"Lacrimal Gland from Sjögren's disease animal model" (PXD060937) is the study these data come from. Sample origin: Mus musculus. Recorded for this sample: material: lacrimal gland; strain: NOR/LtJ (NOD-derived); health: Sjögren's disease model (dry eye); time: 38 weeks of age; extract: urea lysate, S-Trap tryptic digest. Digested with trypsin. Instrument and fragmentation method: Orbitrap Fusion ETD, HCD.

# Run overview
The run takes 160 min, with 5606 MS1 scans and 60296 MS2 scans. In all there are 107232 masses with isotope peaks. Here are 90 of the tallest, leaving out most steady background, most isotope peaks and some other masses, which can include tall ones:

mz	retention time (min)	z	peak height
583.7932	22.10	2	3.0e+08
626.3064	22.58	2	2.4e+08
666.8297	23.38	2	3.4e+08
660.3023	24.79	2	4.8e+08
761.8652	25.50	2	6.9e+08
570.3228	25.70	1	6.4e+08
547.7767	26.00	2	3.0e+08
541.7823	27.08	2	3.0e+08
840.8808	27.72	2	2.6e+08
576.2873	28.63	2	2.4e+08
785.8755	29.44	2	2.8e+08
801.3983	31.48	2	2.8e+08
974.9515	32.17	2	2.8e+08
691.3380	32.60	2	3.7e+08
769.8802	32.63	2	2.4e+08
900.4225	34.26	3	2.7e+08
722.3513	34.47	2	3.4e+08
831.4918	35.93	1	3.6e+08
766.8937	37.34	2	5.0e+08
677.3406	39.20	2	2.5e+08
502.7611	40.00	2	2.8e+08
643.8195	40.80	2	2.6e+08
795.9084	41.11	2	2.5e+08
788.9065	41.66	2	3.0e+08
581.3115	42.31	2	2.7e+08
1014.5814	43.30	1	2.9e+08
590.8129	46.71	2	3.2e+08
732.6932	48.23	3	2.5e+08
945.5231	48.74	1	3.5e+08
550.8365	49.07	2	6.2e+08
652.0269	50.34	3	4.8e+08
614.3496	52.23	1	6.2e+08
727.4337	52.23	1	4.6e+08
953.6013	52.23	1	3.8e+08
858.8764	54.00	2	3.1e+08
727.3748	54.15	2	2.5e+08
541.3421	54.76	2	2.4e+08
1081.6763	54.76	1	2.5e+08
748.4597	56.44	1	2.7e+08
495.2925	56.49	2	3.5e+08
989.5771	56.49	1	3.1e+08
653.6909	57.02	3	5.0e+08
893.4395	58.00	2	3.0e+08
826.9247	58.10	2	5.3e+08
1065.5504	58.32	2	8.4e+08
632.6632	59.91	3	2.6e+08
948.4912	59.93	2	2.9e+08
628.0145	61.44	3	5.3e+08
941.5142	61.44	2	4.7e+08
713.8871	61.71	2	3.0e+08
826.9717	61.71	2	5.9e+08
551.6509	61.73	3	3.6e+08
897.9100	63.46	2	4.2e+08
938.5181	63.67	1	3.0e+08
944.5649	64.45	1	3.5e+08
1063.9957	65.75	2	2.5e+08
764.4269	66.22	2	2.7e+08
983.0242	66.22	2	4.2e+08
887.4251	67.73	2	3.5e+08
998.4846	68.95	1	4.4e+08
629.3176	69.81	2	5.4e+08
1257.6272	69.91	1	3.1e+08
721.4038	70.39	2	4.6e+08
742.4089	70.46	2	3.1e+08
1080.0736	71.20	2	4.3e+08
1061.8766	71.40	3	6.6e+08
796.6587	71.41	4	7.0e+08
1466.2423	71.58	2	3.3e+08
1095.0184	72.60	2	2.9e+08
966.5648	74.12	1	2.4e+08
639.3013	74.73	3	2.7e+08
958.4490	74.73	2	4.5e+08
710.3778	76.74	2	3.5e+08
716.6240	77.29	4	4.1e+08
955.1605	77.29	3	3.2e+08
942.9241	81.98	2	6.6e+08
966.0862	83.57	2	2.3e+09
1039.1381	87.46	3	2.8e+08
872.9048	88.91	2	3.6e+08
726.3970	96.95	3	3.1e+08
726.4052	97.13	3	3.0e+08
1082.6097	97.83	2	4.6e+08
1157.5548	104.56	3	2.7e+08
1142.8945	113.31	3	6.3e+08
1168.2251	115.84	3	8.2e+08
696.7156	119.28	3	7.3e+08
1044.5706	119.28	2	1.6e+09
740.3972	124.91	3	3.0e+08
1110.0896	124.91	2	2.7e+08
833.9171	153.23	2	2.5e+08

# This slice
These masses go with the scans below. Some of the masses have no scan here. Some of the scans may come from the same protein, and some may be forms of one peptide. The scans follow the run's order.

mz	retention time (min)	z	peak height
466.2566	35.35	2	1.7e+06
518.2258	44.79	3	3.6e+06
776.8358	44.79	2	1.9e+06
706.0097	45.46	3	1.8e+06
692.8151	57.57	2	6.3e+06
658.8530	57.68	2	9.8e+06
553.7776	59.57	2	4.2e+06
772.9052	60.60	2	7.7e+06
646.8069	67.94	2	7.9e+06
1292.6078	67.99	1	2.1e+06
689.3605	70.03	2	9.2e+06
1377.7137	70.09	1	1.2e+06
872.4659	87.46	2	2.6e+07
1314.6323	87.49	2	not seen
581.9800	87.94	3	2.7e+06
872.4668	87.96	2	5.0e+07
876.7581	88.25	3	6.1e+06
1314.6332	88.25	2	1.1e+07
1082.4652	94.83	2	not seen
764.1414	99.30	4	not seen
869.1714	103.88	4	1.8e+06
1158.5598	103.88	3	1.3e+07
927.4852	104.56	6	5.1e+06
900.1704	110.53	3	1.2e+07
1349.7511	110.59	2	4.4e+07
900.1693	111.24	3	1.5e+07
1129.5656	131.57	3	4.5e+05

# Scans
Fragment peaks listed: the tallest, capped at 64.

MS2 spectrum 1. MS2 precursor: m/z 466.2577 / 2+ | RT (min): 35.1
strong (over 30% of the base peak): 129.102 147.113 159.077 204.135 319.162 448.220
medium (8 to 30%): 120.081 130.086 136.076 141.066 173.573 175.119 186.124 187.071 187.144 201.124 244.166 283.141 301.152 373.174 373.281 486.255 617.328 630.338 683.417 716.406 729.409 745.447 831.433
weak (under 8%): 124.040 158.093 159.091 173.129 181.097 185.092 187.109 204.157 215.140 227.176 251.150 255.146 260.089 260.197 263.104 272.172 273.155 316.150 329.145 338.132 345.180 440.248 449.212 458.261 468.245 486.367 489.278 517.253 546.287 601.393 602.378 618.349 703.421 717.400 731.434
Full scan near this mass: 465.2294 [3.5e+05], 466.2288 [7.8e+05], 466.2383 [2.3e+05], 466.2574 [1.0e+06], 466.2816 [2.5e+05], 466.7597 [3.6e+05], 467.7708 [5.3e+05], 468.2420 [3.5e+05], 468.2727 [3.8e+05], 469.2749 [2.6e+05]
Labelled peaks:
147.113: y1 +K
260.197: y2 +I
373.281: y3 +L
486.367: y4 +I
601.393: y5 +D
745.447: y7 +GS
187.071: b2 +GE
129.102: y1-H2O
130.086: y1-NH3
159.077: a2
Putative peptide: GEGSDILIK [0.99]
From: BC005685 protein (BC005685, Q99J11)

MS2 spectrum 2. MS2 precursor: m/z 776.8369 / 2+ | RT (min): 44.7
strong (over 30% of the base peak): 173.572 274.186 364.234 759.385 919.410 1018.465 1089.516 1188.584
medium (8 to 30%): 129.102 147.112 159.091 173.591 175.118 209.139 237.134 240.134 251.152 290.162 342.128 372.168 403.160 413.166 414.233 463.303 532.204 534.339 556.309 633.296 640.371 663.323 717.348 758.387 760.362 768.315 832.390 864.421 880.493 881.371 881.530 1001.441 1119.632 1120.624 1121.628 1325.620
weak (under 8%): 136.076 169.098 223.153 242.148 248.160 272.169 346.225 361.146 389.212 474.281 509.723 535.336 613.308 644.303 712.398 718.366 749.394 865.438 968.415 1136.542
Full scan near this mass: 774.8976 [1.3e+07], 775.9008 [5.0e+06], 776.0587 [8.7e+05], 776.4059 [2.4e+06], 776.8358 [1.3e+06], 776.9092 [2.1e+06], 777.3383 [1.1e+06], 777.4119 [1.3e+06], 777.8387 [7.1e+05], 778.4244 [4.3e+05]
Labelled peaks:
147.112: y1 +K
248.160: y2 +T
768.315: y7
881.371: y8 +L
509.723: y9^2 +H
372.168: b3 +WAN
129.102: y1-H2O
136.076: imm. Y
159.091: imm. W
Putative peptide: WANYHLENAGC[Methylthio]TK [0.90]
From: Plastin-2 (Lcp1, Q61233)

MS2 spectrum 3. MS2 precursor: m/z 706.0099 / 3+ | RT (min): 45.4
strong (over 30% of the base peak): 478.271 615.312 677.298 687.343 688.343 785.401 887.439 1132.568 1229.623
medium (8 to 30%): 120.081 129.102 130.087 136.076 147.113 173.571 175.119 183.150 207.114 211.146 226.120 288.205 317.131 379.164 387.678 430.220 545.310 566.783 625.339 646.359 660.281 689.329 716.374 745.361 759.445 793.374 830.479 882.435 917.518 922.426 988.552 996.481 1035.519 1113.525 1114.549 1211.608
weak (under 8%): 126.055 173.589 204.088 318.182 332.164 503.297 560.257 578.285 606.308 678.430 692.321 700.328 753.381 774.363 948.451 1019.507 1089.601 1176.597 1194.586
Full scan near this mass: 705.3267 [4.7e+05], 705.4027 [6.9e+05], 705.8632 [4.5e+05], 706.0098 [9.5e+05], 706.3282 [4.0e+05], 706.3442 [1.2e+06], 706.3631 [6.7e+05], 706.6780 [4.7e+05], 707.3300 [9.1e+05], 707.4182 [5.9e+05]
Labelled peaks:
147.113: y1 +K
578.285: y5
692.321: y6 +N
793.374: y7 +T
922.426: y8 +E
1035.519: y9 +L
1132.568: y10 +P
566.783: y10^2
1229.623: y11 +P
615.312: y11^2
677.298: b6
774.363: b7 +P
387.678: b7^2
887.439: b8 +L
129.102: y1-H2O
130.087: y1-NH3
1114.549: y10-H2O
1211.608: y11-H2O
606.308: y11-H2O^2
660.281: b6-NH3
379.164: b7-NH3^2
1176.597: b11-H2O
183.150: int PL-CO
211.146: int PL
120.081: imm. F
Putative peptide: FDKDGNPLPPLETNTENSK [0.99]
From: BC005685 protein (BC005685, Q99J11)

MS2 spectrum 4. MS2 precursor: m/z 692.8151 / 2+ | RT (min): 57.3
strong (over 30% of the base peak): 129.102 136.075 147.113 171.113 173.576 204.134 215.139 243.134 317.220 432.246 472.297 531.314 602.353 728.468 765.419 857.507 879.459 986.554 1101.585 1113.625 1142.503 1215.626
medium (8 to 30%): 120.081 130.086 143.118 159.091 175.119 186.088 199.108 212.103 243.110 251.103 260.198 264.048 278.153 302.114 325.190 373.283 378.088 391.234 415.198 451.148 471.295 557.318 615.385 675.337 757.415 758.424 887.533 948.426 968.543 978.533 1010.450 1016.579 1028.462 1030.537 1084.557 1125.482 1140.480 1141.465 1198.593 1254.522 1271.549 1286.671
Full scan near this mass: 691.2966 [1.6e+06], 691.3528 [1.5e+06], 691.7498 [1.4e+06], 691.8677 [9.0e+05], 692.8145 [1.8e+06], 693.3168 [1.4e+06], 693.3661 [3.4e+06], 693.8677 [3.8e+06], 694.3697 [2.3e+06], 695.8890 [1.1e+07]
Labelled peaks:
147.113: y1 +K
204.134: y2 +G
317.220: y3 +L
432.246: y4 +D
531.314: y5 +V
602.353: y6 +A
765.419: y7 +Y
879.459: y8 +N
1028.462: y9 +C[Methylthio]
1142.503: y10 +N
1271.549: y11 +E
243.134: b2 +LE
129.102: y1-H2O
130.086: y1-NH3
1010.450: y9-H2O
1125.482: y10-NH3
1254.522: y11-NH3
215.139: a2
143.118: int AV-CO
171.113: int AV
264.048: int NC[Methylthio]
378.088: int NC[Methylthio]N
136.075: imm. Y
Putative peptide: LENC[Methylthio]NYAVDLGK [0.99]
From: Plastin-2 (Lcp1, Q61233)

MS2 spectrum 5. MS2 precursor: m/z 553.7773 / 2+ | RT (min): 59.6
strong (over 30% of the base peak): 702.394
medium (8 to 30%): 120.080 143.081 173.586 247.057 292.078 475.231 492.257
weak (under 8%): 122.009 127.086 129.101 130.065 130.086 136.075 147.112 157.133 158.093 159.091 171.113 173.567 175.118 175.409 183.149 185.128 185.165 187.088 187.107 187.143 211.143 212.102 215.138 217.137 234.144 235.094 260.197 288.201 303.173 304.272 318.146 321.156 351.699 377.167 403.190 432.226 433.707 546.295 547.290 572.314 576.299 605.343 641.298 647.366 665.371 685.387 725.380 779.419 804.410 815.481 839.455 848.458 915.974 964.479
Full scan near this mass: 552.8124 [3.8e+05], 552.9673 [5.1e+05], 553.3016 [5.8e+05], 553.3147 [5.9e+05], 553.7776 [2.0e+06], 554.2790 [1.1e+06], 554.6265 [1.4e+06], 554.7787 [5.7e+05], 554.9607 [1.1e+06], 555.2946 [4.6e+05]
Labelled peaks:
175.118: y1 +R
492.257: y4 +PGY
605.343: y5 +L
303.173: y5^2
702.394: y6 +P
351.699: y6^2
815.481: y7 +L
964.479: y8 +C[Methylthio]
143.081: b2 +AA
292.078: b3 +C[Methylthio]
158.093: y1-NH3
321.156: y2-NH3
475.231: y4-NH3
183.149: int LP-CO
211.143: int LP
318.146: int PGY
136.075: imm. Y
Putative peptide: AAC[Methylthio]LPLPGYR [0.99]
From: Plastin-2 (Lcp1, Q61233)

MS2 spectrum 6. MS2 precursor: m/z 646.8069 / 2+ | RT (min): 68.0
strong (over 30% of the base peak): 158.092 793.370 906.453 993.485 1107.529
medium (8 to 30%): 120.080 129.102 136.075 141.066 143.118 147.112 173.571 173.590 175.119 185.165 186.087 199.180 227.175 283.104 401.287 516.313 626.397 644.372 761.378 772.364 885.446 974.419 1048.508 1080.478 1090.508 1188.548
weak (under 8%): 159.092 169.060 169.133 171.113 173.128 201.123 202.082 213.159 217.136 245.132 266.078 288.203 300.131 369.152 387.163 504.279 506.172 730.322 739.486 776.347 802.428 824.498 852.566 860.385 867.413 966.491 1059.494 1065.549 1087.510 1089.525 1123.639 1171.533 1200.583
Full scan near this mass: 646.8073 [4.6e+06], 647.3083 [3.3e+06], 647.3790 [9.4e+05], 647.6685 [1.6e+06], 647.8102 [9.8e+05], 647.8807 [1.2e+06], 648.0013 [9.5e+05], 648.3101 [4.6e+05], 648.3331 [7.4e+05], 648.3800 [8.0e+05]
Labelled peaks:
175.119: y1 +R
288.203: y2 +I
401.287: y3 +L
516.313: y4 +D
644.372: y5 +Q
793.370: y6 +C[Methylthio]
906.453: y7 +L
993.485: y8 +S
1107.529: y9 +N
186.087: b2 +NA
300.131: b3 +N
387.163: b4 +S
776.347: y6-NH3
1089.525: y9-H2O
1090.508: y9-NH3
169.060: b2-NH3
283.104: b3-NH3
369.152: b4-H2O
158.092: a2
173.128: int SL-CO
199.180: int LI-CO
201.123: int SL
202.082: int NS
227.175: int LI
506.172: int LC[Methylthio]QD
Putative peptide: NANSLC[Methylthio]QDLIR [0.99]
From: BC005685 protein (BC005685, Q99J11)

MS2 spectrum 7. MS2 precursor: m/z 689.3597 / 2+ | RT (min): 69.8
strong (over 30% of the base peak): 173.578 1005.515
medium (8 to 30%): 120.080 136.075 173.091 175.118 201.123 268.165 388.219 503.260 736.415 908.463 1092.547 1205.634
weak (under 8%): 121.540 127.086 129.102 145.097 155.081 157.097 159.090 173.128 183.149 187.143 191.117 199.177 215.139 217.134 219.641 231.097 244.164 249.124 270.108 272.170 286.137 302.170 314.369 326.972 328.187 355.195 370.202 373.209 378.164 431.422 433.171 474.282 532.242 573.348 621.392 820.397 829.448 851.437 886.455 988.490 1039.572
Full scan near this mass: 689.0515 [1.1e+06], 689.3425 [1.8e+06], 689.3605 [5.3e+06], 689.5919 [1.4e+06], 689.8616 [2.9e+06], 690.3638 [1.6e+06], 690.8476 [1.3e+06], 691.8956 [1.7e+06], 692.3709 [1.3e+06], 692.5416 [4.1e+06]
Labelled peaks:
175.118: y1 +R
474.282: y3 +LW
573.348: y4 +V
736.415: y5 +Y
851.437: y6 +D
908.463: y7 +G
1005.515: y8 +P
503.260: y8^2
1092.547: y9 +S
1205.634: y10 +L
173.091: b2 +AT
373.209: b4 +LS
988.490: y8-NH3
155.081: b2-H2O
268.165: b3-H2O
355.195: b4-H2O
145.097: a2
173.128: int LS-CO
187.143: int TL-CO
201.123: int LS
215.139: int TL
270.108: int PGD
302.170: int TLS
378.164: int DYV
433.171: int PGDY
532.242: int PGDYV
136.075: imm. Y
159.090: imm. W
Putative peptide: ATLSPGDYVLWR [0.99]
From: BC005685 protein (BC005685, Q99J11)

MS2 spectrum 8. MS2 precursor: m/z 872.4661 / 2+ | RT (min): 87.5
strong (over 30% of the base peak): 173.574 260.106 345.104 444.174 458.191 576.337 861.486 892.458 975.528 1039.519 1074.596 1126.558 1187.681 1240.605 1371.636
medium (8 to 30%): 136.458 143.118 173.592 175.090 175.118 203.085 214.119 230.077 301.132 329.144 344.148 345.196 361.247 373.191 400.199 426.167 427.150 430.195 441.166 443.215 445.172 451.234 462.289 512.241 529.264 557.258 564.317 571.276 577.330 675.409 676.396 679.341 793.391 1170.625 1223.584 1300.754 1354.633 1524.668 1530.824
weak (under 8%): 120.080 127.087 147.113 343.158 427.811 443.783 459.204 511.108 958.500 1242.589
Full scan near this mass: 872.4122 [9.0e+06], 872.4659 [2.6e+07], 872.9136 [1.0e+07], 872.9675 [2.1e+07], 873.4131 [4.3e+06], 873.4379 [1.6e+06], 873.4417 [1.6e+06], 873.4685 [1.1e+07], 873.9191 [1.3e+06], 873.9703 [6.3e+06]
Labelled peaks:
147.113: y1 +K
361.247: y3 +TL
462.289: y4 +T
576.337: y5 +N
675.409: y6 +V
861.486: y7 +W
975.528: y8 +N
1074.596: y9 +V
1187.681: y10 +I
1300.754: y11 +I
1530.824: y13 +DD
214.119: b2 +VN
329.144: b3 +D
444.174: b4 +D
557.258: b5 +I
958.500: y8-NH3
426.167: b4-H2O
427.150: b4-NH3
529.264: a5
344.148: int DDI
345.104: int NDD
400.199: int VNW
458.191: int NDDI
Putative peptide: VNDDIIVNWVNTTLK [0.99]
From: Plastin-2 (Lcp1, Q61233)

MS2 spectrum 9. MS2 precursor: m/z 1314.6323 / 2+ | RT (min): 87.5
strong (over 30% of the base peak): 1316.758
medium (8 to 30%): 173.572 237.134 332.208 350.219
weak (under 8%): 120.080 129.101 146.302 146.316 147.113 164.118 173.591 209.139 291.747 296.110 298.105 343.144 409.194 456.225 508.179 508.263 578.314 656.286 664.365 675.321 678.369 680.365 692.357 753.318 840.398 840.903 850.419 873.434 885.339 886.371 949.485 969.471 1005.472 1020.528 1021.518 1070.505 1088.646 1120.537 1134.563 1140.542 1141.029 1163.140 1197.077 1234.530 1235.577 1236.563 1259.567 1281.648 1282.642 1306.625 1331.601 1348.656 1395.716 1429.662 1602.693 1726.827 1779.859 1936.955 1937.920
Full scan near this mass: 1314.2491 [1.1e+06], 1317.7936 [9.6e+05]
Labelled peaks:
147.113: y1 +K
296.110: y2 +C[Methylthio]
409.194: y3 +L
508.263: y4 +V
678.369: y6 +GI
850.419: y8 +GD
949.485: y9 +V
1020.528: y10 +A
1134.563: y11 +N
1281.648: y12 +F
237.134: b2 +HV
350.219: b3 +I
578.314: b5 +PM
692.357: b6 +N
840.398: b15^2
129.101: y1-H2O
332.208: b3-H2O
209.139: a2
664.365: a6
343.144: int PMN
656.286: int PNTDDL
120.080: imm. F
840.903: b15^2 M+1
1282.642: y12 M+1
Putative peptide: HVIPMNPNTDDLFNAVGDGIVLC[Methylthio]K [0.99]
From: Plastin-2 (Lcp1, Q61233)

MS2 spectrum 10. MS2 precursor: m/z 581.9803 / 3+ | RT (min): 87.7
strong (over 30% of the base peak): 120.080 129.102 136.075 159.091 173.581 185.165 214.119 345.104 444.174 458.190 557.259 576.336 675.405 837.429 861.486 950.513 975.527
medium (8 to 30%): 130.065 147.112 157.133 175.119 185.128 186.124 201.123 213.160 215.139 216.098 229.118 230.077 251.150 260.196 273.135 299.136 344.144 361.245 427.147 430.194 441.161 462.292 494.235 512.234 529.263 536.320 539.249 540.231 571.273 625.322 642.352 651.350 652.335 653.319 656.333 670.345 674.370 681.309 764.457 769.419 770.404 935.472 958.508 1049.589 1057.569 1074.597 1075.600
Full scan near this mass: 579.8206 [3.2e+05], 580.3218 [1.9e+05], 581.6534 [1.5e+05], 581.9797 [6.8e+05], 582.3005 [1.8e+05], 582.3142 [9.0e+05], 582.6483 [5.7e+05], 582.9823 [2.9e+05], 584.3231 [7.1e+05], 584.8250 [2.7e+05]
Same neutral mass as scan 8, at another charge and at about the same time. Shared peaks include scan 8's y1, y3, y4, y5, y6, y7, y8 and y9.
Labelled peaks:
147.112: y1 +K
260.196: y2 +L
361.245: y3 +T
462.292: y4 +T
576.336: y5 +N
675.405: y6 +V
861.486: y7 +W
975.527: y8 +N
1074.597: y9 +V
214.119: b2 +VN
444.174: b4 +DD
557.259: b5 +I
670.345: b6 +I
769.419: b7 +V
129.102: y1-H2O
958.508: y8-NH3
1057.569: y9-NH3
427.147: b4-NH3
539.249: b5-H2O
540.231: b5-NH3
652.335: b6-H2O
653.319: b6-NH3
186.124: a2
529.263: a5
642.352: a6
185.165: int IV-CO
201.123: int DI-CO
213.160: int IV
215.139: int TL
216.098: int NT
229.118: int DI
230.077: int ND
344.144: int DDI
345.104: int NDD
458.190: int NDDI
159.091: imm. W
1075.600: y9 M+1
Putative peptide: VNDDIIVNWVNTTLK [0.99]
From: Plastin-2 (Lcp1, Q61233)

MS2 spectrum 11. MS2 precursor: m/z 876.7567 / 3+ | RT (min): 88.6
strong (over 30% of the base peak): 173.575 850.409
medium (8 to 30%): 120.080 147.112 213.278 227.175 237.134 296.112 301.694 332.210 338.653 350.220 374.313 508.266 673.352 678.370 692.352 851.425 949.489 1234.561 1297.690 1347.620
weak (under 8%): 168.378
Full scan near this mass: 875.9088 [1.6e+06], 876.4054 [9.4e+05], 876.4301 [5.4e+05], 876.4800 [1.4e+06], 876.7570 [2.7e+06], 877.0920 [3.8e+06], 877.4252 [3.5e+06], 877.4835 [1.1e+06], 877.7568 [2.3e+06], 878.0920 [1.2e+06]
The same neutral mass as scan 9, in a different charge state. Shared peaks include that scan's b3, b6, y1, y2, y4, y6, y8 and y9.
Labelled peaks:
147.112: y1 +K
296.112: y2 +C[Methylthio]
508.266: y4 +VL
678.370: y6 +GI
850.409: y8 +GD
949.489: y9 +V
237.134: b2 +HV
350.220: b3 +I
692.352: b6 +PMN
1234.561: b11
1347.620: b12 +L
332.210: b3-H2O
120.080: imm. F
Putative peptide: HVIPMNPNTDDLFNAVGDGIVLC[Methylthio]K [0.90]
From: Plastin-2 (Lcp1, Q61233)

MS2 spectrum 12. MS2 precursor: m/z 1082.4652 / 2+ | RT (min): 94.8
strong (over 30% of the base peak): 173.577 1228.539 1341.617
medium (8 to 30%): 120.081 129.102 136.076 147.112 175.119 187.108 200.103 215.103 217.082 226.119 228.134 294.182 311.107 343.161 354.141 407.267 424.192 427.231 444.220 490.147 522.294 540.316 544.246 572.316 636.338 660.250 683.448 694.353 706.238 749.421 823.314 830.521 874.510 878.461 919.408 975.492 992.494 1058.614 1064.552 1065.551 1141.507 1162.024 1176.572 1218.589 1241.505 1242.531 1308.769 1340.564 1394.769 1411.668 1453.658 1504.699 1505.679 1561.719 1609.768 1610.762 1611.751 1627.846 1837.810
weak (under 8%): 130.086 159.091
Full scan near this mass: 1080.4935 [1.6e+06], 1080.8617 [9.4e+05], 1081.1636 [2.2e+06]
Labelled peaks:
147.112: y1 +K
294.182: y2 +F
407.267: y3 +L
522.294: y4 +D
636.338: y5 +N
749.421: y6 +L
878.461: y7 +E
1141.507: y9 +C[Methylthio]N
1228.539: y10 +S
1341.617: y11 +I
1504.699: y12 +Y
1561.719: y13 +G
215.103: b2 +VD
660.250: b7
823.314: b8 +Y
129.102: y1-H2O
130.086: y1-NH3
975.492: y8-NH3
187.108: a2
217.082: int DT
228.134: int LN
343.161: int LND
120.081: imm. F
136.076: imm. Y
Putative peptide: VDTDGN[Deamidated]GYISC[Methylthio]NELNDLFK [0.90]
From: Plastin-2 (Lcp1, Q61233)

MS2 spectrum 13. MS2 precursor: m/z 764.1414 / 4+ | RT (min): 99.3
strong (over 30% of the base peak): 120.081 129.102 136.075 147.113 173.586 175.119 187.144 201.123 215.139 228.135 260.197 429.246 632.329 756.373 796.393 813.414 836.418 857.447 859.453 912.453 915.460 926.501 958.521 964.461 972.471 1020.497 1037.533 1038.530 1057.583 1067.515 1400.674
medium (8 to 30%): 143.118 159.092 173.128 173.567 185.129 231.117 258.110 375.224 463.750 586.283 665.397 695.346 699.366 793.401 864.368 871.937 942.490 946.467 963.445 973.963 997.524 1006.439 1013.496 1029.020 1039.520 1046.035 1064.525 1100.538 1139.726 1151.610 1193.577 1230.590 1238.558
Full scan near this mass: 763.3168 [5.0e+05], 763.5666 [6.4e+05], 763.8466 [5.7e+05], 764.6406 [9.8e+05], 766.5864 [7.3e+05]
Labelled peaks:
147.113: y1 +K
260.197: y2 +L
375.224: y3 +D
632.329: y6 +GAE
859.453: y8 +NI
958.521: y9 +V
1057.583: y10 +V
1400.674: y13 +GC[Methylthio]H
836.418: y16^2 +SAI
871.937: y17^2 +A
915.460: y18^2 +S
972.471: y19^2 +N
1029.020: y20^2 +L
1064.525: y21^2 +A
215.139: b2 +TI
586.283: b5 +QEN
699.366: b6 +L
813.414: b7 +N
926.501: b8 +L
997.524: b9 +A
129.102: y1-H2O
1020.497: y20-NH3^2
796.393: b7-NH3
1039.520: b20-H2O^2
187.144: a2
185.129: int LA
228.135: int NL
258.110: int QE
Putative peptide: TIQENLNLALNSASAIGC[Methylthio]HVVNIGAEDLK [0.99]
From: Plastin-2 (Lcp1, Q61233)

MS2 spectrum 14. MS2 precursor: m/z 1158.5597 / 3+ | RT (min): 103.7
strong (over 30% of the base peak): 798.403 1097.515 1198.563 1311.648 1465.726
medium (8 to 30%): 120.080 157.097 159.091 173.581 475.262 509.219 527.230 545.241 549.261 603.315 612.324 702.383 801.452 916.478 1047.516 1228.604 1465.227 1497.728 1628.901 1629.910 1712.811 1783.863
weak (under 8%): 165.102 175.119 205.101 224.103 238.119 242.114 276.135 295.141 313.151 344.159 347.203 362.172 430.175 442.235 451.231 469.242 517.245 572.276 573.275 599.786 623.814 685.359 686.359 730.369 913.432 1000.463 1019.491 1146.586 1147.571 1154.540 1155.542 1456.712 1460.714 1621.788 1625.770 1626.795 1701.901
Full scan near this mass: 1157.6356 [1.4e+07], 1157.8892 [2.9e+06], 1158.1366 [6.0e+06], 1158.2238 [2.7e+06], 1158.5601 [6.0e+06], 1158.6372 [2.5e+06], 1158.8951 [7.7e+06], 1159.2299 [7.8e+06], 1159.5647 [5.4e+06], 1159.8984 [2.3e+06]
Labelled peaks:
175.119: y1 +R
347.203: y3 +TA
475.262: y4 +Q
612.324: y5 +H
798.403: y6 +W
913.432: y7 +D
1000.463: y8 +S
1097.515: y9 +P
549.261: y9^2
1198.563: y10 +T
599.786: y10^2
1311.648: y11 +L
1497.728: y12 +W
1712.811: y14 +SQ
1783.863: y15 +A
1465.227: y25^2
545.241: b6
1019.491: b10
1460.714: b14
165.102: y3-H2O^2
1456.712: y25-NH3^2
527.230: b6-H2O
1228.604: b12-H2O
205.101: a2
517.245: a6
224.103: int GPS-H2O
242.114: int GPS
313.151: int GPSA
344.159: int PYT-H2O
362.172: int PYT
603.315: int PYTLQ
702.383: int PYTLQV
159.091: imm. W
1465.726: y25^2 M+1
Putative peptide: TMGPSAPYTLQVVDMVASQWLTPSDWHQTAR [0.99]
From: BC005685 protein (BC005685, Q99J11)

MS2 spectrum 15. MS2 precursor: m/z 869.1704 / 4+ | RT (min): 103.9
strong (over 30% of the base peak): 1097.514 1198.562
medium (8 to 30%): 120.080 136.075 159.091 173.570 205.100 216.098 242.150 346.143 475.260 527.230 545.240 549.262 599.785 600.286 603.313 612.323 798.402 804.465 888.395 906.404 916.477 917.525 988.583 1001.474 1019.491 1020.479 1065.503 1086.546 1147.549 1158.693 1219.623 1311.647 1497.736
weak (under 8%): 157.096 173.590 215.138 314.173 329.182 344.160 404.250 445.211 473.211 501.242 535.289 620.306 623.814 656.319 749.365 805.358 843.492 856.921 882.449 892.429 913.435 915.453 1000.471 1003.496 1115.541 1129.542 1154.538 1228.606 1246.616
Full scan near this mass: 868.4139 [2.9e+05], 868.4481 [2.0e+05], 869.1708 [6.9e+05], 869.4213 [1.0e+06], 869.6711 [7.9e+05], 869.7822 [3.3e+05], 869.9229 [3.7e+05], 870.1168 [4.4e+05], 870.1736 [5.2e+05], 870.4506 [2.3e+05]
Same neutral mass as scan 14, at another charge and at about the same time. The peaks in common include scan 14's y7, y8, y9, y9^2, y10, y10^2, y11 and y12.
Labelled peaks:
475.260: y4
612.323: y5 +H
798.402: y6 +W
913.435: y7 +D
1000.471: y8 +S
1097.514: y9 +P
549.262: y9^2
1198.562: y10 +T
599.785: y10^2
1311.647: y11 +L
1497.736: y12 +W
749.365: y12^2
856.921: y14^2 +SQ
892.429: y15^2 +A
545.240: b6
805.358: b8 +PY
906.404: b9 +T
1019.491: b10 +L
1147.549: b11 +Q
1246.616: b12 +V
527.230: b6-H2O
888.395: b9-H2O
1001.474: b10-H2O
1129.542: b11-H2O
1228.606: b12-H2O
205.100: a2
215.138: int TL
216.098: int SQ
242.150: int LQ
314.173: int VVD
346.143: int VDM
445.211: int VVDM
603.313: int PYTLQ
136.075: imm. Y
159.091: imm. W
600.286: y10^2 M+1
Putative peptide: TMGPSAPYTLQVVDMVASQWLTPSDWHQTAR [0.99]
From: BC005685 protein (BC005685, Q99J11)

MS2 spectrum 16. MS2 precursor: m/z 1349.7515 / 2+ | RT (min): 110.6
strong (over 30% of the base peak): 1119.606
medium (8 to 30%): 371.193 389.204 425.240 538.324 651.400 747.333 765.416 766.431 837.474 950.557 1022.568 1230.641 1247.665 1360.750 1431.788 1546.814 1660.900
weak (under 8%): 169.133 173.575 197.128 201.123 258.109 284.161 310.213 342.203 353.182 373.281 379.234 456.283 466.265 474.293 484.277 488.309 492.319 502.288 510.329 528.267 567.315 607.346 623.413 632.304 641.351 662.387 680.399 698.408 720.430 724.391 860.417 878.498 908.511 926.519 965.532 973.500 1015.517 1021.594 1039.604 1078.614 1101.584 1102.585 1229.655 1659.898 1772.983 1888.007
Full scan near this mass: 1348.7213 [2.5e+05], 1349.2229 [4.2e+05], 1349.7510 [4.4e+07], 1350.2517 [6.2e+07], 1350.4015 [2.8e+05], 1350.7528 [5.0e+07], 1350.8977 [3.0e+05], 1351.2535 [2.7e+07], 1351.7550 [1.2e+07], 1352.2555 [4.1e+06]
Labelled peaks:
373.281: y3 +LLK
488.309: y4 +D
765.416: y6 +NY
878.498: y7 +I
965.532: y8 +S
1119.606: y10 +PG
1247.665: y11 +Q
1360.750: y12 +I
1431.788: y13 +A
1546.814: y14 +D
1659.898: y15 +I
1772.983: y16 +L
1888.007: y17 +D
201.123: b2 +IS
389.204: b4 +TS
502.288: b5 +L
698.408: b7 +PV
926.519: b9 +LD
1039.604: b10 +L
1102.585: y10-NH3
1229.655: y11-H2O
1230.641: y11-NH3
284.161: b3-H2O
371.193: b4-H2O
484.277: b5-H2O
680.399: b7-H2O
908.511: b9-H2O
1021.594: b10-H2O
474.293: a5
169.133: int PV-CO
197.128: int PV
310.213: int LPV
342.203: int LDL
425.240: int PVLD
538.324: int PVLDL
632.304: int PGSINY
1660.900: y15 M+1
Putative peptide: ISTSLPVLDLIDAIQPGSINYDLLK [0.99]
From: Plastin-2 (Lcp1, Q61233)

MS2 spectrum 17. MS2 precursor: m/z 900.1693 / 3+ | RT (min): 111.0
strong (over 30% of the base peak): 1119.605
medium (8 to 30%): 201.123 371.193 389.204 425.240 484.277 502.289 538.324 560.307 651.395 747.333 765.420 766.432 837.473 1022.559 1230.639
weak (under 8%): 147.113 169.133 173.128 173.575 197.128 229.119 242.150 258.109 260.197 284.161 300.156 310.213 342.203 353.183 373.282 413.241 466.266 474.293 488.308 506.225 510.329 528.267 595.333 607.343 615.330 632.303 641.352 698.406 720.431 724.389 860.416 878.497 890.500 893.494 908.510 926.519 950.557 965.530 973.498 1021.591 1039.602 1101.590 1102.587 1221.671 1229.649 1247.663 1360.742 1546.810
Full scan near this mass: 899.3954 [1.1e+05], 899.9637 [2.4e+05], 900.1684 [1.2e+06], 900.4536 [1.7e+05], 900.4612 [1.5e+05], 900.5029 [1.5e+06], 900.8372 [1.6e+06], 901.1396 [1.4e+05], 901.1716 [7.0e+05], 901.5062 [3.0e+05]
Same neutral mass as scan 16, in a different charge state and at about the same time. The peaks in common include scan 16's y4, y6, y7, y8, y10, y11, y12 and y14.
Labelled peaks:
147.113: y1 +K
260.197: y2 +L
373.282: y3 +L
488.308: y4 +D
765.420: y6 +NY
878.497: y7 +I
965.530: y8 +S
1022.559: y9 +G
1119.605: y10 +P
560.307: y10^2
1247.663: y11 +Q
1360.742: y12 +I
1546.810: y14 +DA
201.123: b2 +IS
389.204: b4 +TS
502.289: b5 +L
698.406: b7 +PV
926.519: b9 +LD
1039.602: b10 +L
1101.590: y10-H2O
1102.587: y10-NH3
1229.649: y11-H2O
1230.639: y11-NH3
615.330: y11-H2O^2
284.161: b3-H2O
371.193: b4-H2O
484.277: b5-H2O
908.510: b9-H2O
1021.591: b10-H2O
173.128: a2
474.293: a5
169.133: int PV-CO
197.128: int PV
229.119: int LD
242.150: int IQ
300.156: int IDA
310.213: int LPV
342.203: int LDL
413.241: int LIDA
425.240: int PVLD
506.225: int INYD
538.324: int PVLDL
632.303: int PGSINY
Putative peptide: ISTSLPVLDLIDAIQPGSINYDLLK [0.99]
From: Plastin-2 (Lcp1, Q61233)

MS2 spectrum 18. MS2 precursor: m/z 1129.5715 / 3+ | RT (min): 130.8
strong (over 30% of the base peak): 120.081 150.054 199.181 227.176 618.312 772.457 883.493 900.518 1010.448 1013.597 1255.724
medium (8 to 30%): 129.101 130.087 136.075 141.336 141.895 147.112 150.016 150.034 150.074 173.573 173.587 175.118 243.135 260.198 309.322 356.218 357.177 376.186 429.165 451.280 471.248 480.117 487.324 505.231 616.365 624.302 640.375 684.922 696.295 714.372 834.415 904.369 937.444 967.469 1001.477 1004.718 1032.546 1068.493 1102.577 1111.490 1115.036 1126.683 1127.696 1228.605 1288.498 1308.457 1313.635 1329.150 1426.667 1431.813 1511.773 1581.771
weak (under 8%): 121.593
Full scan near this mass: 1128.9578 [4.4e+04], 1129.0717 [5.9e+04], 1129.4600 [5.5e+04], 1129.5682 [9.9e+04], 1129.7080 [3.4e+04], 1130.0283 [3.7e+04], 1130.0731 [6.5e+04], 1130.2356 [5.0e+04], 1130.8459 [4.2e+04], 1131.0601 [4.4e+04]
Labelled peaks:
147.112: y1 +K
260.198: y2 +I
487.324: y4 +NI
616.365: y5 +E
772.457: y7 +GV
900.518: y8 +Q
1013.597: y9 +L
1126.683: y10 +I
1255.724: y11 +E
227.176: b2 +LL
356.218: b3 +E
471.248: b4 +D
618.312: b5 +F
1426.667: b12
834.415: b14^2 +LQ
129.101: y1-H2O
130.087: y1-NH3
883.493: y8-NH3
199.181: a2
243.135: int LE
357.177: int ENI
376.186: int DFI
505.231: int LEDF
120.081: imm. F
1127.696: y10 M+1
Putative peptide: LLEDFISDVEHQLQC[Methylthio]SDIEILQGVENIIK [0.90]
From: Tripartite motif-containing 12C (Trim12c, D3Z3L3)

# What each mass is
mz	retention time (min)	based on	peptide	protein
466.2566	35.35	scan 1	GEGSDILIK	BC005685 protein (Q99J11)
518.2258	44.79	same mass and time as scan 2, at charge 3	WANYHLENAGC[Methylthio]TK	Lcp1
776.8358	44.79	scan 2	WANYHLENAGC[Methylthio]TK	Lcp1
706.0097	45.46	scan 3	FDKDGNPLPPLETNTENSK	BC005685 protein (Q99J11)
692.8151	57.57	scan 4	LENC[Methylthio]NYAVDLGK	Lcp1
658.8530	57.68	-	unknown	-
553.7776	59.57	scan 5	AAC[Methylthio]LPLPGYR	Lcp1
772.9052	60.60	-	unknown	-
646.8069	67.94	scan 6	NANSLC[Methylthio]QDLIR	BC005685 protein (Q99J11)
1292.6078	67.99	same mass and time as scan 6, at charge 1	NANSLC[Methylthio]QDLIR	BC005685 protein (Q99J11)
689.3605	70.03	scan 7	ATLSPGDYVLWR	BC005685 protein (Q99J11)
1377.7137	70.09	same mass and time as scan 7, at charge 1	ATLSPGDYVLWR	BC005685 protein (Q99J11)
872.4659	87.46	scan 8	VNDDIIVNWVNTTLK	Lcp1
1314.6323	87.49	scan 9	HVIPMNPNTDDLFNAVGDGIVLC[Methylthio]K	Lcp1
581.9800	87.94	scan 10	VNDDIIVNWVNTTLK	Lcp1
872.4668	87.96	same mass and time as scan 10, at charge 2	VNDDIIVNWVNTTLK	Lcp1
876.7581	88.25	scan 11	HVIPMNPNTDDLFNAVGDGIVLC[Methylthio]K	Lcp1
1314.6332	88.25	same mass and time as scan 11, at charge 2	HVIPMNPNTDDLFNAVGDGIVLC[Methylthio]K	Lcp1
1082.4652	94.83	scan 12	VDTDGN[Deamidated]GYISC[Methylthio]NELNDLFK	Lcp1
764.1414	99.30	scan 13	TIQENLNLALNSASAIGC[Methylthio]HVVNIGAEDLK	Lcp1
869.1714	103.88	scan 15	TMGPSAPYTLQVVDMVASQWLTPSDWHQTAR	BC005685 protein (Q99J11)
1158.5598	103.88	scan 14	TMGPSAPYTLQVVDMVASQWLTPSDWHQTAR	BC005685 protein (Q99J11)
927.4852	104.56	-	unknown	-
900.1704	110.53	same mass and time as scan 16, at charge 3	ISTSLPVLDLIDAIQPGSINYDLLK	Lcp1
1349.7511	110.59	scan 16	ISTSLPVLDLIDAIQPGSINYDLLK	Lcp1
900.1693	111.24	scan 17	ISTSLPVLDLIDAIQPGSINYDLLK	Lcp1
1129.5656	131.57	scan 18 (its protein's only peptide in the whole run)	LLEDFISDVEHQLQC[Methylthio]SDIEILQGVENIIK	Trim12c (rests on one peptide)

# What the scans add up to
- Scans 1, 3, 6, 7, 14 and 15: 5 peptides of BC005685 protein (BC005685, Q99J11). These scans cover residues 115-157, 257-265, 271-281 and 384-402 of its 404 residues.
- Scans 2, 4, 5, 8, 9, 10, 11, 12, 13, 16 and 17: 8 peptides of Plastin-2 (Lcp1, Q61233). These scans cover residues 21-49, 142-165, 189-217, 273-285, 457-468, 516-530 and 546-570 of its 627 residues.